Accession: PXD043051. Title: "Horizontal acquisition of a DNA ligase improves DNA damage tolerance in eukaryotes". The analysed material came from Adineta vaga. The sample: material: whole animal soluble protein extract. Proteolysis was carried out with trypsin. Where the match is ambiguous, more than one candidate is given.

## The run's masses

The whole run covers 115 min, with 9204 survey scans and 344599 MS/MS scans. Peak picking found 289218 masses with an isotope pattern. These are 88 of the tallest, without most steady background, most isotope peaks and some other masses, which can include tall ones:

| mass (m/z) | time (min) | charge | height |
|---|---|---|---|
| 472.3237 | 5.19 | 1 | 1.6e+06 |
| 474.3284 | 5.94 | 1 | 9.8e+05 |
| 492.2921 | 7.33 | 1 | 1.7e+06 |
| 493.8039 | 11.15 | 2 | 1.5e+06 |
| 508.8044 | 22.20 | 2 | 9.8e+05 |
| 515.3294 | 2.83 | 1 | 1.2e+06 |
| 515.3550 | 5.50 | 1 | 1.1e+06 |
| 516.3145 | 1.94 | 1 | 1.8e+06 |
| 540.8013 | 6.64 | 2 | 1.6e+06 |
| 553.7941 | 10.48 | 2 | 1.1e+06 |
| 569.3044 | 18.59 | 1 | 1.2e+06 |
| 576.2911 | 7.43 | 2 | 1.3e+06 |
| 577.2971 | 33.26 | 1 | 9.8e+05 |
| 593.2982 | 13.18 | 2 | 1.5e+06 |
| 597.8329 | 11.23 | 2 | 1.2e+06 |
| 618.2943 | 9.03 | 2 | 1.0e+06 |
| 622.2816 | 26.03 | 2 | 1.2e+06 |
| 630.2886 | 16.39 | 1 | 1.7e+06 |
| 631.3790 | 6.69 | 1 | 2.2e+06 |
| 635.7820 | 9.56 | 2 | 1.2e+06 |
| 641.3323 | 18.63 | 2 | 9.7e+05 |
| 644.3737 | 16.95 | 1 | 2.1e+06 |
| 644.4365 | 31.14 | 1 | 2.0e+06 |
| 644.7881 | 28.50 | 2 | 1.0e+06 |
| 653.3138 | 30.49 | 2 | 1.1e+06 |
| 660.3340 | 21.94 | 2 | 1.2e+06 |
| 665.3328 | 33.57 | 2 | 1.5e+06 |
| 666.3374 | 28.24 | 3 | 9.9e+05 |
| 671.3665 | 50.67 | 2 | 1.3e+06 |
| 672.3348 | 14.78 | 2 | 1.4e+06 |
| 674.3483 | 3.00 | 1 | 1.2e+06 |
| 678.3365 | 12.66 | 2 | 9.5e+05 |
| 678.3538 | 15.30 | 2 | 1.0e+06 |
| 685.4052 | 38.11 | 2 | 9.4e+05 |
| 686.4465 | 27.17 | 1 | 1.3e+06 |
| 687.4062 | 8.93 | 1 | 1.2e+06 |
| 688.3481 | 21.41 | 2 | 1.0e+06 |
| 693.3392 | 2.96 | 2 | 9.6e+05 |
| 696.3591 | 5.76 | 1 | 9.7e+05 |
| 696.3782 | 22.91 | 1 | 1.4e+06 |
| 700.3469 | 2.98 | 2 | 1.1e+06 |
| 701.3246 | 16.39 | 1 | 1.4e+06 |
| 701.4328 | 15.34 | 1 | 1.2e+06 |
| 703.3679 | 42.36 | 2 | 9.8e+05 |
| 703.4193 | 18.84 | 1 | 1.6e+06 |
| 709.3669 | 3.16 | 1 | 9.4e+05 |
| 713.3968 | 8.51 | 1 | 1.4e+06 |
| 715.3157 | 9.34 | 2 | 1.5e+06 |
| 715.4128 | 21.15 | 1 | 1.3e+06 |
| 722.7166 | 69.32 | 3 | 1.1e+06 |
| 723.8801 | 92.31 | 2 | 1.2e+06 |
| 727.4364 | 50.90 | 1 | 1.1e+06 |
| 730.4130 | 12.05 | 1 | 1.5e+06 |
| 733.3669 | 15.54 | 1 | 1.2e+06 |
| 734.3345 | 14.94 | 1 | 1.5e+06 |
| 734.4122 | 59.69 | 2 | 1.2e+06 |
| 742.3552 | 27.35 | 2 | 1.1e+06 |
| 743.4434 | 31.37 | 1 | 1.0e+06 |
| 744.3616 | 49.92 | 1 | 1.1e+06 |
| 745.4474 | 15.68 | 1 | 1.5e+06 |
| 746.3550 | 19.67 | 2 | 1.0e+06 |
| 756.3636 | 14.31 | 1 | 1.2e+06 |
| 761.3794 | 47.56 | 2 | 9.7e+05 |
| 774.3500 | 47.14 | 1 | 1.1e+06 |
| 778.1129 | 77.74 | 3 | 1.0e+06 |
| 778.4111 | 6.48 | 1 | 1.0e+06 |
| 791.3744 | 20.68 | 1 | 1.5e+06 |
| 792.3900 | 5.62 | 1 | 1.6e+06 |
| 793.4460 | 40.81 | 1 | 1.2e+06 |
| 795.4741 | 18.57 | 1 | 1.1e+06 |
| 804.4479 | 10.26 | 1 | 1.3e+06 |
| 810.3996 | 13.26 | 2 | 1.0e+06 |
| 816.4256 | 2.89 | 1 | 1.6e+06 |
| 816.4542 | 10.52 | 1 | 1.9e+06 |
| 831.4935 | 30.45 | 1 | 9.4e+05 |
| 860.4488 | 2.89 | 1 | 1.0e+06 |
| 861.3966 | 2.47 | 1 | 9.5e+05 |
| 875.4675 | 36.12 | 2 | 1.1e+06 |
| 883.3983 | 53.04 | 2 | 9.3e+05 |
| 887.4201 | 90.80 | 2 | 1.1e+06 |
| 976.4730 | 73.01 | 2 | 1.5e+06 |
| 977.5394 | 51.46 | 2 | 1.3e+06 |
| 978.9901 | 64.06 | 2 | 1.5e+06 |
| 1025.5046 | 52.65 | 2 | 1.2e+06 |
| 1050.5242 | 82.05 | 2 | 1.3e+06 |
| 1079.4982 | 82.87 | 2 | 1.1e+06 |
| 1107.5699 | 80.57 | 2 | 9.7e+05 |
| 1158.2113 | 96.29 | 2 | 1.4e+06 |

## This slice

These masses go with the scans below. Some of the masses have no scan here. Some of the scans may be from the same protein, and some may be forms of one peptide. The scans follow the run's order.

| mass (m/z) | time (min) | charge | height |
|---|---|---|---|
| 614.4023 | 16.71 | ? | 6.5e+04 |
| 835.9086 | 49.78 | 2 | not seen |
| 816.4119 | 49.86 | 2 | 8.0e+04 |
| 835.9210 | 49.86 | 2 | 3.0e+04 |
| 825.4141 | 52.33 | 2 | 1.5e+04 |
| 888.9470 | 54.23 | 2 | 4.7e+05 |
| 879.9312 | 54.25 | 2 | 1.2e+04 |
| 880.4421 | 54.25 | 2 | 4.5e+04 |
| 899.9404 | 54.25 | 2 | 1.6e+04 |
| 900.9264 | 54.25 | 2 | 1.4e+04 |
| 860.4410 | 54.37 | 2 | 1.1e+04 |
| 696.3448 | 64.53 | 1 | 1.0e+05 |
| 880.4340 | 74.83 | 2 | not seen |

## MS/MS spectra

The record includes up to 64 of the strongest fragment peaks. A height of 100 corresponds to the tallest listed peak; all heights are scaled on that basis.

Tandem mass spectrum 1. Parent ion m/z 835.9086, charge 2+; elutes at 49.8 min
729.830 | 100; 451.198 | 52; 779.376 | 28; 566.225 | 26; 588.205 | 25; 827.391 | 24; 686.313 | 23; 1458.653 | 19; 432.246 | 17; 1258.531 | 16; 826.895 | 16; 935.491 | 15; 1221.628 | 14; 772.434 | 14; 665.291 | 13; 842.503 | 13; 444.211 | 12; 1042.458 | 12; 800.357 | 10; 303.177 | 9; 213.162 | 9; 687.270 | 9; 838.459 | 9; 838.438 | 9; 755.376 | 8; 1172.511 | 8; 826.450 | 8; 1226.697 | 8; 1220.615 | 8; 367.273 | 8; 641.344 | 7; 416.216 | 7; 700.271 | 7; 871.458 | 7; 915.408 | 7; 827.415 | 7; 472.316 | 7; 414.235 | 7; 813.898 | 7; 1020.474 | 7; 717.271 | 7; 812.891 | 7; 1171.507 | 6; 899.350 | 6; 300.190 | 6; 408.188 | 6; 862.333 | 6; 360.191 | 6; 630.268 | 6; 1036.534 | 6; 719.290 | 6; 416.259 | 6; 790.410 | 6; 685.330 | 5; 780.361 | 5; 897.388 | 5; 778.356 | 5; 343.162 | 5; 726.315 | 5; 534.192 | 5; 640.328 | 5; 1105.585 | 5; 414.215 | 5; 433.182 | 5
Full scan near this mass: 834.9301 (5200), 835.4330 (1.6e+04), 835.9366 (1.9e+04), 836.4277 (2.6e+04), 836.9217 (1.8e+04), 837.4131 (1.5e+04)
Sequences that fit:
* LVSLSEQNLVDC[+57.0215]SGK + a sodium ion in place of a proton (+21.982 Da) (site open) (90%)
Assigned peaks: 213.16 = b2 | 300.19 = b3 | 433.18 = y4-H2O | 451.20 = y4 | 588.21 = y5 | 686.31 = y12 2+ | 687.27 = y6 | 729.83 = y13 2+ | 779.38 = y14 2+ | 800.36 = y7 | 826.90 = precursor-H2O 2+ | 827.39 = precursor-NH3 2+ | 871.46 = b8 | 897.39 = y8-NH3 | 1042.46 = y9 | 1171.51 = y10 | 1172.51 = y10 iso1 | 1220.62 = b11 | 1258.53 = y11 | 1458.65 = y13

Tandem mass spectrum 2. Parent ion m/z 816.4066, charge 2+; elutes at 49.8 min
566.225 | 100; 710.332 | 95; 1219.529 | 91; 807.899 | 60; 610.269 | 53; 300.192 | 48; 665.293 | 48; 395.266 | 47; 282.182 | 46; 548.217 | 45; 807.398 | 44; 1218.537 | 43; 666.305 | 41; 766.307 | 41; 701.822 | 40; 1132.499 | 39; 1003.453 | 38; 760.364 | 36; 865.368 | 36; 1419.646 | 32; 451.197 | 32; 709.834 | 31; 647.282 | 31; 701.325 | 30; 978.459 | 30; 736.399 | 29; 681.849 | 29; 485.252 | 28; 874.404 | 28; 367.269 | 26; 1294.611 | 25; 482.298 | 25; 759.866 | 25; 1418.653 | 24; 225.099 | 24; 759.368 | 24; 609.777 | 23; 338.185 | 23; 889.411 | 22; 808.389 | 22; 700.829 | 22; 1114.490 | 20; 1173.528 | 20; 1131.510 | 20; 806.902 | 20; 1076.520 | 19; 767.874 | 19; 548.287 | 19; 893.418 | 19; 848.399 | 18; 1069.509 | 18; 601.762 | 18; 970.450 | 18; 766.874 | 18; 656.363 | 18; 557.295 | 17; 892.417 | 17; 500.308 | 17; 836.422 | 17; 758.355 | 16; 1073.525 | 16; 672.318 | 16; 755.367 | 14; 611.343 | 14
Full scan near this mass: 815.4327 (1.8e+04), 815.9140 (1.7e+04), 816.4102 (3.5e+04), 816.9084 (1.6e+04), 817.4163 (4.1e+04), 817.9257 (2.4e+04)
Relative to scan 1, this peptide measures about 39.00 Da lighter. The peaks in common include scan 1's b3 and y4. Moved by the same mass, divided by the ion's charge: that scan's y9 to 1003.45, y10 to 1132.50, y11 to 1219.53, y13 to 1419.65, y13 2+ to 710.33.
Sequences that fit:
* LVSLSEQ[-17.0265]NLVDC[+57.0215]SGK (70%)
* LVSLSEQN[-17.0265]LVDC[+57.0215]SGK (5%)
The peaks do not settle the modification site.
Assigned peaks, taking the likeliest candidate: 282.18 = b3-H2O | 300.19 = b3 | 395.27 = b4-H2O | 451.20 = y4 | 482.30 = b5-H2O | 500.31 = b5 | 548.22 = y5-H2O | 566.23 = y5 | 601.76 = y11-NH3 2+ | 610.27 = y11 2+ | 611.34 = b6-H2O | 647.28 = y6-H2O | 665.29 = y6 | 701.33 = y13-H2O 2+ | 701.82 = y13-NH3 2+ | 710.33 = y13 2+ | 759.87 = y14 2+ | 760.36 = y7-H2O | 807.40 = precursor-H2O 2+ | 807.90 = precursor-NH3 2+ | 836.42 = b8-H2O | 874.40 = y8-H2O | 892.42 = y8 | 893.42 = y8 iso1 | 1003.45 = y9 | 1114.49 = y10-H2O | 1132.50 = y10 | 1219.53 = y11 | 1419.65 = y13

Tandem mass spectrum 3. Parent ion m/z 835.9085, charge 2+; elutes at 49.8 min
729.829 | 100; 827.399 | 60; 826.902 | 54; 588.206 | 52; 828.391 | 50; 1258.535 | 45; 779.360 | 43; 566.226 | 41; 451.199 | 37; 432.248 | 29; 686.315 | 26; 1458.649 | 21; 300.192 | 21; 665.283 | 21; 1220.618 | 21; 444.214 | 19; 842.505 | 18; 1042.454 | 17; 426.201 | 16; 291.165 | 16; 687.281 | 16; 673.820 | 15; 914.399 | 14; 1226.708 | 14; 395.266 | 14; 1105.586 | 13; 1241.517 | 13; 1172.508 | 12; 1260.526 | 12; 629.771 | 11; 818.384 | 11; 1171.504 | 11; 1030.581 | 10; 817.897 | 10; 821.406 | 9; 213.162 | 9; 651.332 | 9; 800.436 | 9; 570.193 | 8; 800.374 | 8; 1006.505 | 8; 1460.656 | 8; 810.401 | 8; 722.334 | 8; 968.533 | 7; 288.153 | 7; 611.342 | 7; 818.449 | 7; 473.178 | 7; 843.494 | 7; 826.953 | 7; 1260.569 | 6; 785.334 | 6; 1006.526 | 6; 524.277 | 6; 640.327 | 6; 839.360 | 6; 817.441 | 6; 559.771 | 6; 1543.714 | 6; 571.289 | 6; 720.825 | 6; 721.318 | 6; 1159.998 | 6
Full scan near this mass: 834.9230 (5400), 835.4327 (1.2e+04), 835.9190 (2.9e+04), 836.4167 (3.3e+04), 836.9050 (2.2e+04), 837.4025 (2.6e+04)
The same neutral mass and time as scan 1, whose y7, y9, y10, y11, y12 2+, y13, y13 2+ and y14 2+ are here too. So this is probably the same peptide, although on its own this scan gives no match.
Sequences that fit: no confident match

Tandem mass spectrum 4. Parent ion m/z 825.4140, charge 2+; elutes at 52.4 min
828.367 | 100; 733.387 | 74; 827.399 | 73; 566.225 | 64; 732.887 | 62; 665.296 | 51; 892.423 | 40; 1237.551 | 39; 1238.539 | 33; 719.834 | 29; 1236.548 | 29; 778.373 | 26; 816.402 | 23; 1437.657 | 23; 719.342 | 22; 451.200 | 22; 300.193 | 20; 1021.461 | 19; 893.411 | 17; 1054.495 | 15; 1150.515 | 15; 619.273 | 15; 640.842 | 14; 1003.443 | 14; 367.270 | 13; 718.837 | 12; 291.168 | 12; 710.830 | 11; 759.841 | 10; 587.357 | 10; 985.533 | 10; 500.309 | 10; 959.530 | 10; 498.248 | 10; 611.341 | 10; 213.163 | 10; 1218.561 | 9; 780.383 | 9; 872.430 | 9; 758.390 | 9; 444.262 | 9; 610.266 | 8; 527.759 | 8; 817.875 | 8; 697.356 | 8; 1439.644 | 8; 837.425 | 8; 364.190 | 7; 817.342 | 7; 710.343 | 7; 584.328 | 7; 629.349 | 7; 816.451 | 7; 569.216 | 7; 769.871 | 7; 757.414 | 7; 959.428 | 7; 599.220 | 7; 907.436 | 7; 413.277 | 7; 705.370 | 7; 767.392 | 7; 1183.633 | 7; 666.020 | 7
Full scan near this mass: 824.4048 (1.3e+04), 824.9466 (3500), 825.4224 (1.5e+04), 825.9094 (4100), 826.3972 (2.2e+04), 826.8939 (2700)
Relative to scan 1, the neutral mass is about 20.99 Da lighter. Recurring here: scan 1's b2, b3 and y4. Shifted by that mass, divided by the ion's charge: that scan's y9 to 1021.46, y10 to 1150.52, y11 to 1237.55, y13 to 1437.66, y13 2+ to 719.34.
Sequences that fit:
* LVSLSEQN[+0.9840]LVDC[+57.0215]SGK (60%)
* LVSLSEQ[+0.9840]NLVDC[+57.0215]SGK (40%)
The peaks do not settle the modification site.
Assigned peaks, taking the likeliest candidate: 213.16 = b2 | 291.17 = y3 | 300.19 = b3 | 413.28 = b4 | 451.20 = y4 | 500.31 = b5 | 566.23 = y5 | 610.27 = y11-H2O 2+ | 611.34 = b6-H2O | 619.27 = y11 2+ | 629.35 = b6 | 665.30 = y6 | 710.83 = y13-NH3 2+ | 719.34 = y13 2+ | 757.41 = b7 | 778.37 = y7 | 816.40 = precursor-H2O 2+ | 872.43 = b8 | 893.41 = y8 | 985.53 = b9 | 1003.44 = y9-H2O | 1021.46 = y9 | 1150.52 = y10 | 1237.55 = y11 | 1437.66 = y13

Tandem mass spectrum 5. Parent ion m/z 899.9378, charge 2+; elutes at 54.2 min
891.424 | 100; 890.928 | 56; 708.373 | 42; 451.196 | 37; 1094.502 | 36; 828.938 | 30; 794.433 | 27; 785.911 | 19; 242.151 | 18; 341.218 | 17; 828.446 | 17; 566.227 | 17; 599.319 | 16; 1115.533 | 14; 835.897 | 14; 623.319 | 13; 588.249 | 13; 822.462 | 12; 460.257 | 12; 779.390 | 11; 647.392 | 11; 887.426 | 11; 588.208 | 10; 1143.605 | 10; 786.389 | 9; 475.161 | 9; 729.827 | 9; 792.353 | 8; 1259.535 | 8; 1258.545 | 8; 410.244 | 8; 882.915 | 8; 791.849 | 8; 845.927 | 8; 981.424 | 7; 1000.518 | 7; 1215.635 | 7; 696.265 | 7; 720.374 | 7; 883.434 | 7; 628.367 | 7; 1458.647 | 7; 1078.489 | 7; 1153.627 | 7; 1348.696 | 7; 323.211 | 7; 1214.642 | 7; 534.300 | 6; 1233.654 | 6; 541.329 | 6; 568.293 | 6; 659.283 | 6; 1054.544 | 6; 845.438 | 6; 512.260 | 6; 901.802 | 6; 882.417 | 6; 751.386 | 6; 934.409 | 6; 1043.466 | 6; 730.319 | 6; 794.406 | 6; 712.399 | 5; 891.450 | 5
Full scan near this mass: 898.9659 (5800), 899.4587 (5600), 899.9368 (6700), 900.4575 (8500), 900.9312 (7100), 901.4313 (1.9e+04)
Sequences that fit: no peptide assigned

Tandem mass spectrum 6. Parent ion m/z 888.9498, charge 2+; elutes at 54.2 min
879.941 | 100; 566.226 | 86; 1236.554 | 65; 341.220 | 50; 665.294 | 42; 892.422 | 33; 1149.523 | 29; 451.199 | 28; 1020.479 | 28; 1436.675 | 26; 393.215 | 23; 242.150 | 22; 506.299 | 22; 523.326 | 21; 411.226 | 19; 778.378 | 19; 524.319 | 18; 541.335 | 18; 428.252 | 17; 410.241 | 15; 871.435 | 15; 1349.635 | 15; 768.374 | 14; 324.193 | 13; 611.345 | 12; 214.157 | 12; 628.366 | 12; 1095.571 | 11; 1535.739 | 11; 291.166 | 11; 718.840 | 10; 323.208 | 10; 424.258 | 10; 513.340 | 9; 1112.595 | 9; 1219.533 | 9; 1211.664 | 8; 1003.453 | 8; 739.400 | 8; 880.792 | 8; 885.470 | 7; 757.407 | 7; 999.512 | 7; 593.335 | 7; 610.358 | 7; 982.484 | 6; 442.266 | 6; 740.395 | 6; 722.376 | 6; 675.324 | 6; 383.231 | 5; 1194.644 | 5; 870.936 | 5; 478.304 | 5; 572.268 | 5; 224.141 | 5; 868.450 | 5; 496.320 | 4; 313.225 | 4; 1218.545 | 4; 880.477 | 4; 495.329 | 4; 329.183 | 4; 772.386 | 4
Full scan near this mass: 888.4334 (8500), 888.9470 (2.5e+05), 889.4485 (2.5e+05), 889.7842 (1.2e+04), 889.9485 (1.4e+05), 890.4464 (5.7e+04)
Sequences that fit:
* QLVSLSEQNLVDC[+57.0215]SGK (99%)
Assigned peaks: 214.16 = a2 | 224.14 = b2-H2O | 242.15 = b2 | 291.17 = y3 | 313.23 = a3 | 323.21 = b3-H2O | 324.19 = b3-NH3 | 341.22 = b3 | 410.24 = b4-H2O | 411.23 = b4-NH3 | 428.25 = b4 | 451.20 = y4 | 513.34 = a5 | 523.33 = b5-H2O | 541.34 = b5 | 566.23 = y5 | 610.36 = b6-H2O | 611.35 = b6-NH3 | 628.37 = b6 | 665.29 = y6 | 675.32 = y12 2+ | 718.84 = y13 2+ | 739.40 = b7-H2O | 757.41 = b7 | 768.37 = y14 2+ | 778.38 = y7 | 868.45 = b8-NH3 | 879.94 = precursor-H2O 2+ | 885.47 = b8 | 892.42 = y8 | 982.48 = b9-NH3 | 999.51 = b9 | 1003.45 = y9-NH3 | 1020.48 = y9 | 1095.57 = b10-NH3 | 1112.60 = b10 | 1149.52 = y10 | 1194.64 = b11-NH3 | 1211.66 = b11 | 1218.55 = y11-H2O | 1219.53 = y11-NH3 | 1236.55 = y11 | 1349.64 = y12 | 1436.68 = y13 | 1535.74 = y14

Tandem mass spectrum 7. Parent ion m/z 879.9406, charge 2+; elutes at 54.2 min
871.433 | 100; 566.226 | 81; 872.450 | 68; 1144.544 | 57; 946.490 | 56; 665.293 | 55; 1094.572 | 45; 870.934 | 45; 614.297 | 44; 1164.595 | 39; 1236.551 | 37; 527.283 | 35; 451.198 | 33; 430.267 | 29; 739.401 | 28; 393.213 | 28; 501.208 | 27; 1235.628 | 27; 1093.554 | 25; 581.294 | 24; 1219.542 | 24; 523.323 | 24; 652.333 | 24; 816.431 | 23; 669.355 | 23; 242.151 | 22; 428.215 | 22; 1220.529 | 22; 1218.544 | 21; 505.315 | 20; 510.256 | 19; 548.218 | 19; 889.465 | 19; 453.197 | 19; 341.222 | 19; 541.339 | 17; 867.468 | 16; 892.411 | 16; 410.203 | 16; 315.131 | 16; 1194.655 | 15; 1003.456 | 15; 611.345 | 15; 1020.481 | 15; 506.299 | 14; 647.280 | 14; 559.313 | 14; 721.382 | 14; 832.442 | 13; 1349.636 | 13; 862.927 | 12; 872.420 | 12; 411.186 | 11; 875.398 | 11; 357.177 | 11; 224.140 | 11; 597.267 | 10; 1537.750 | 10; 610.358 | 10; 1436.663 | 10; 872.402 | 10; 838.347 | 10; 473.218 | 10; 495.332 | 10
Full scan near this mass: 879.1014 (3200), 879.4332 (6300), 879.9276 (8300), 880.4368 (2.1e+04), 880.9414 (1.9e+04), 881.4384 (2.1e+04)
Compared with scan 6, the neutral mass is about 18.02 Da lighter. The peaks in common include that scan's b3, y4, y5, y6, y8, y9, y11 and y12. Shifted by that mass: that scan's b5 to 523.32, b6 to 610.36, b7 to 739.40, b8 to 867.47, b10 to 1094.57.
Sequences that fit:
* QLVS[-18.0106]LSEQNLVDC[+57.0215]SGK (90%)
Assigned peaks: 224.14 = b2-H2O | 242.15 = b2 | 341.22 = b3 | 393.21 = b4-NH3 | 451.20 = y4 | 495.33 = a5 | 505.32 = b5-H2O | 506.30 = b5-NH3 | 523.32 = b5 | 548.22 = y5-H2O | 566.23 = y5 | 610.36 = b6 | 647.28 = y6-H2O | 665.29 = y6 | 721.38 = b7-H2O | 739.40 = b7 | 867.47 = b8 | 870.93 = precursor-H2O 2+ | 871.43 = precursor-NH3 2+ | 875.40 = y8-NH3 | 892.41 = y8 | 1003.46 = y9-NH3 | 1020.48 = y9 | 1094.57 = b10 | 1218.54 = y11-H2O | 1219.54 = y11-NH3 | 1236.55 = y11 | 1349.64 = y12 | 1537.75 = b14-H2O

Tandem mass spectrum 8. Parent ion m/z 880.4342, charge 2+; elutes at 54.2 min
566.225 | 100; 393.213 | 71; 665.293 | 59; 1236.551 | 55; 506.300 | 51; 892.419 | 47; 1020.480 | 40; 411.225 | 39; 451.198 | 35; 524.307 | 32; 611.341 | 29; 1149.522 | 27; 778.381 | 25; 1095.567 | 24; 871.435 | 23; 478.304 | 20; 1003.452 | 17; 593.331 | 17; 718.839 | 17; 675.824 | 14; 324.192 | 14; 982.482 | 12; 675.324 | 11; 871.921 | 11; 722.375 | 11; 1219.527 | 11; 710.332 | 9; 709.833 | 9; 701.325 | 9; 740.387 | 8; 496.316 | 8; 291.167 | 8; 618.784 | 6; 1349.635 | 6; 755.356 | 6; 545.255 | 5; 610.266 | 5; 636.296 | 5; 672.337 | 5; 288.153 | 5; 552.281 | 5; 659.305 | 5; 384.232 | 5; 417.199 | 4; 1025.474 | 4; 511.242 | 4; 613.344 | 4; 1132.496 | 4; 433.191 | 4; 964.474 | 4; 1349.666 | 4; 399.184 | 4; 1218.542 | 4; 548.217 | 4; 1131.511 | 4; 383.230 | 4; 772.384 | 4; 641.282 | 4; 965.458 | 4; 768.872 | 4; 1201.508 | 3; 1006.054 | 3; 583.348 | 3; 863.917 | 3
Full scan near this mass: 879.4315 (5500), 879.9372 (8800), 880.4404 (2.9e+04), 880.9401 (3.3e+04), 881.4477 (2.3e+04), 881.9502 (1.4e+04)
Compared with scan 6, this peptide measures about 17.03 Da lighter. The peaks in common include that scan's y7, y8, y9, y10, y11, y12, y12 2+ and y13 2+. Shifted by that mass: that scan's b3 to 324.19, b4 to 411.23, b5 to 524.31, b6 to 611.34, b7 to 740.39.
Sequences that fit:
* [-17.0265]-QLVSLSEQNLVDC[+57.0215]SGK (99%)
Assigned peaks: 288.15 = internal SLS | 291.17 = y3 | 324.19 = b3 | 383.23 = a4 | 393.21 = b4-H2O | 411.23 = b4 | 417.20 = internal SLSE | 433.19 = y4-H2O | 451.20 = y4 | 496.32 = a5 | 506.30 = b5-H2O | 524.31 = b5 | 548.22 = y5-H2O | 566.23 = y5 | 583.35 = a6 | 593.33 = b6-H2O | 610.27 = y11-NH3 2+ | 611.34 = b6 | 618.78 = y11 2+ | 665.29 = y6 | 675.32 = y12 2+ | 675.82 = y12 2+ iso1 | 709.83 = y13-H2O 2+ | 710.33 = y13-NH3 2+ | 718.84 = y13 2+ | 722.38 = b7-H2O | 740.39 = b7 | 778.38 = y7 | 871.44 = precursor-H2O 2+ | 871.92 = precursor-NH3 2+ | 892.42 = y8 | 964.47 = b9-H2O | 965.46 = b9-NH3 | 982.48 = b9 | 1003.45 = y9-NH3 | 1020.48 = y9 | 1095.57 = b10 | 1131.51 = y10-H2O | 1132.50 = y10-NH3 | 1149.52 = y10 | 1218.54 = y11-H2O | 1219.53 = y11-NH3 | 1236.55 = y11 | 1349.64 = y12

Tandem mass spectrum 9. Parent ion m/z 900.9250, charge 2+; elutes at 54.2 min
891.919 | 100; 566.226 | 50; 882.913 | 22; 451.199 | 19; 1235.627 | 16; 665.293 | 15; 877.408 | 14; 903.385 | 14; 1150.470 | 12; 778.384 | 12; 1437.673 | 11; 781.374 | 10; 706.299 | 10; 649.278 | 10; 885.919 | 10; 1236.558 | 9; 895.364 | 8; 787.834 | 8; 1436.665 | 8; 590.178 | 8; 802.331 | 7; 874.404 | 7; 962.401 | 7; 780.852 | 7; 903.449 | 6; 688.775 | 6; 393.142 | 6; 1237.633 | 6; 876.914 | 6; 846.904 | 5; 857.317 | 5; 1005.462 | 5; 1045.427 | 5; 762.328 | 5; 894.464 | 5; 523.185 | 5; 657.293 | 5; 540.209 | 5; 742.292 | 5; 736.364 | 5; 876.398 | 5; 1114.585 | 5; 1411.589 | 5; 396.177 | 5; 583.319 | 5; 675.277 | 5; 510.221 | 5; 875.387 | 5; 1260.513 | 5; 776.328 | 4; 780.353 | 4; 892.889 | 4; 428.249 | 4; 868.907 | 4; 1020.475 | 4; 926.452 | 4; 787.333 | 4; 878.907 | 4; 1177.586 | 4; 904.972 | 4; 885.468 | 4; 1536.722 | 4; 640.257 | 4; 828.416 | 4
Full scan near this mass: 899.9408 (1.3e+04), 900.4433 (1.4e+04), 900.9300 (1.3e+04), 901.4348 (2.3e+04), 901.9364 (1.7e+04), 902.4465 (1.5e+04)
Against scan 6, the neutral mass is about 23.95 Da heavier. Recurring here: that scan's b4, y4, y5, y6, y7 and y9. Shifted by that mass, divided by the ion's charge: scan 6's b7 to 781.37, b11 to 1235.63, y11 to 1260.51, y14 2+ to 780.35.
Sequences that fit:
* QLVSLSEQNLVDC[+57.0215]SGK plus an aluminium ion in place of three protons (+23.958 Da), site not determined (90%)
Assigned peaks: 428.25 = b4 | 451.20 = y4 | 566.23 = y5 | 665.29 = y6 | 778.38 = y7 | 780.35 = y14 2+ | 780.85 = y14 2+ iso1 | 781.37 = b7 | 874.40 = y8-H2O | 875.39 = y8-NH3 | 876.40 = y8-NH3 iso1 | 891.92 = precursor-H2O 2+ | 1005.46 = b9-H2O | 1020.48 = y9 | 1235.63 = b11 | 1260.51 = y11

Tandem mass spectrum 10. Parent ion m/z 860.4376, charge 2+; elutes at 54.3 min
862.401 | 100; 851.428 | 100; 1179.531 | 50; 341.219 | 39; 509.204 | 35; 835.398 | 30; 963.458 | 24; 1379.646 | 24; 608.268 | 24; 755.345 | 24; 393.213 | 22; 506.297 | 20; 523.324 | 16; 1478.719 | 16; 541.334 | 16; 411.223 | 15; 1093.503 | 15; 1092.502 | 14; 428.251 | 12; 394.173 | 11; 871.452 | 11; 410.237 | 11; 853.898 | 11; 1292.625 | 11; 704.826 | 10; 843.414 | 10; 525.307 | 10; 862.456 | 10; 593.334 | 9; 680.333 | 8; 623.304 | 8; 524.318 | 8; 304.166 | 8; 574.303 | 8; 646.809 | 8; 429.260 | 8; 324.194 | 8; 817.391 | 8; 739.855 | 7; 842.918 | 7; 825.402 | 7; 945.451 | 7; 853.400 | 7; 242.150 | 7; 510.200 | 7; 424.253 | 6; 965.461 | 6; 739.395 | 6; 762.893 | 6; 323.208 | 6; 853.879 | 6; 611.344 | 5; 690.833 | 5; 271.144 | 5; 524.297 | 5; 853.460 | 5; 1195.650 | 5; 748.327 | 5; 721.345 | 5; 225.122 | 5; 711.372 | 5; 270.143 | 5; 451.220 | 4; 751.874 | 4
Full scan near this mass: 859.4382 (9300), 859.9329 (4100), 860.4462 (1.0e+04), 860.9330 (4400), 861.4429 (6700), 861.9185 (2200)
Against scan 6, the neutral mass is about 57.02 Da lighter. Recurring here: scan 6's b2, b3, b4 and b5. Shifted by that mass: scan 6's y4 to 394.17, y5 to 509.20, y6 to 608.27, y7 to 721.35, y8 to 835.40.
Sequences that fit:
* QLVSLSEQNLVDCSGK (99%)
Assigned peaks: 225.12 = b2-NH3 | 242.15 = b2 | 323.21 = b3-H2O | 324.19 = b3-NH3 | 341.22 = b3 | 394.17 = y4 | 410.24 = b4-H2O | 411.22 = b4-NH3 | 428.25 = b4 | 509.20 = y5 | 523.32 = b5-H2O | 541.33 = b5 | 608.27 = y6 | 611.34 = b6-NH3 | 646.81 = y12 2+ | 721.35 = y7 | 739.40 = b7-H2O | 739.86 = y14 2+ | 817.39 = y8-H2O | 835.40 = y8 | 851.43 = precursor-H2O 2+ | 945.45 = y9-H2O | 963.46 = y9 | 1092.50 = y10 | 1093.50 = y10 iso1 | 1179.53 = y11 | 1292.63 = y12 | 1379.65 = y13 | 1478.72 = y14

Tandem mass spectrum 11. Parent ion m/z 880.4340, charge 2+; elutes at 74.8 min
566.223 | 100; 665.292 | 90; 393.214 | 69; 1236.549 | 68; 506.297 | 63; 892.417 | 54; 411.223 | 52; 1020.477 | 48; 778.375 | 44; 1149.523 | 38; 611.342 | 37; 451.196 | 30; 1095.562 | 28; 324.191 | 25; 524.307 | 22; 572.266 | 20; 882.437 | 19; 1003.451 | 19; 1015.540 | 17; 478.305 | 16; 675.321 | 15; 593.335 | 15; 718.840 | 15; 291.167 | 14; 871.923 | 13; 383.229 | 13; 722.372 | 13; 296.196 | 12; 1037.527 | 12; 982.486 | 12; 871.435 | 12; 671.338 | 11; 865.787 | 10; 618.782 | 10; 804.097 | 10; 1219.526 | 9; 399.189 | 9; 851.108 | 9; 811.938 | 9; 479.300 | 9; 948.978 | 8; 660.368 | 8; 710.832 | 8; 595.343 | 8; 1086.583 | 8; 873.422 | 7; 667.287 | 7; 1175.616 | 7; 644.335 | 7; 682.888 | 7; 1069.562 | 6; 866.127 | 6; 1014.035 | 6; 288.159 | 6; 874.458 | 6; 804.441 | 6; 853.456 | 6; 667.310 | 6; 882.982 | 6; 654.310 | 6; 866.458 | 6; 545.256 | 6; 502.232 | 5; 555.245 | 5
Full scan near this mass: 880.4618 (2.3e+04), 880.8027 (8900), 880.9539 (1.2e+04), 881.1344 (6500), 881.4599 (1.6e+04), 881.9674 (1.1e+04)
Same precursor as scan 8, but 21 min later. Recurring here: scan 8's y7, y8, y9, y10, y11, y11 2+, y12 2+ and y13 2+.
Sequences that fit:
* [-17.0265]-QLVSLSEQNLVDC[+57.0215]SGK (99%)
Assigned peaks: 291.17 = y3 | 296.20 = a3 | 324.19 = b3 | 383.23 = a4 | 393.21 = b4-H2O | 411.22 = b4 | 451.20 = y4 | 502.23 = y9-NH3 2+ | 506.30 = b5-H2O | 524.31 = b5 | 566.22 = y5 | 611.34 = b6 | 618.78 = y11 2+ | 665.29 = y6 | 675.32 = y12 2+ | 718.84 = y13 2+ | 722.37 = b7-H2O | 778.38 = y7 | 871.92 = precursor-NH3 2+ | 892.42 = y8 | 982.49 = b9 | 1003.45 = y9-NH3 | 1020.48 = y9 | 1095.56 = b10 | 1149.52 = y10 | 1219.53 = y11-NH3 | 1236.55 = y11

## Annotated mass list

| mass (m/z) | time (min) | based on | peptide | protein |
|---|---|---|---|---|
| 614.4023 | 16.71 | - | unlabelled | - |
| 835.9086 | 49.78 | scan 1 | LVSLSEQNLVDC[+57.0215]SGK and a sodium ion in place of a proton (+21.982 Da), position not fixed by the fragments | Peptidase C1A papain C-terminal domain-containing protein (A0A815RQ64) |
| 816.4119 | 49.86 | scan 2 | LVSLSEQ[-17.0265]NLVDC[+57.0215]SGK (uncertain) | Peptidase C1A papain C-terminal domain-containing protein (A0A815RQ64), if the peptide is right |
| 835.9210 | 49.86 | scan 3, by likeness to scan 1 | LVSLSEQNLVDC[+57.0215]SGK and a sodium ion in place of a proton (+21.982 Da), position not fixed by the fragments | Peptidase C1A papain C-terminal domain-containing protein (A0A815RQ64) |
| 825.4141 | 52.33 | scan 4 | LVSLSEQN[+0.9840]LVDC[+57.0215]SGK (site uncertain) | Peptidase C1A papain C-terminal domain-containing protein (A0A815RQ64) |
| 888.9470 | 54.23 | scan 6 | QLVSLSEQNLVDC[+57.0215]SGK | Peptidase C1A papain C-terminal domain-containing protein (A0A815RQ64) |
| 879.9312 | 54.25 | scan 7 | QLVS[-18.0106]LSEQNLVDC[+57.0215]SGK | Peptidase C1A papain C-terminal domain-containing protein (A0A815RQ64) |
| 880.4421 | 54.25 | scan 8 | [-17.0265]-QLVSLSEQNLVDC[+57.0215]SGK | Peptidase C1A papain C-terminal domain-containing protein (A0A815RQ64) |
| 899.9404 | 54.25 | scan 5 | unlabelled | - |
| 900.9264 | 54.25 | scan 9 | QLVSLSEQNLVDC[+57.0215]SGK and an aluminium ion in place of three protons (+23.958 Da), position not fixed by the fragments | Peptidase C1A papain C-terminal domain-containing protein (A0A815RQ64) |
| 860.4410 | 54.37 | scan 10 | QLVSLSEQNLVDCSGK | Peptidase C1A papain C-terminal domain-containing protein (A0A815RQ64) |
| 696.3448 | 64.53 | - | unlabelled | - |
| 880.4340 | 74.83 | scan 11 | [-17.0265]-QLVSLSEQNLVDC[+57.0215]SGK | Peptidase C1A papain C-terminal domain-containing protein (A0A815RQ64) |

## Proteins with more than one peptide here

- Scans 1, 4, 6, 7, 8, 9, 10 and 11: 2 peptides of Peptidase C1A papain C-terminal domain-containing protein (XAT740_LOCUS38536, A0A815RQ64, Adineta ricciae). These scans cover residues 68-83 of its 241 residues. Scan 2 may belong here too.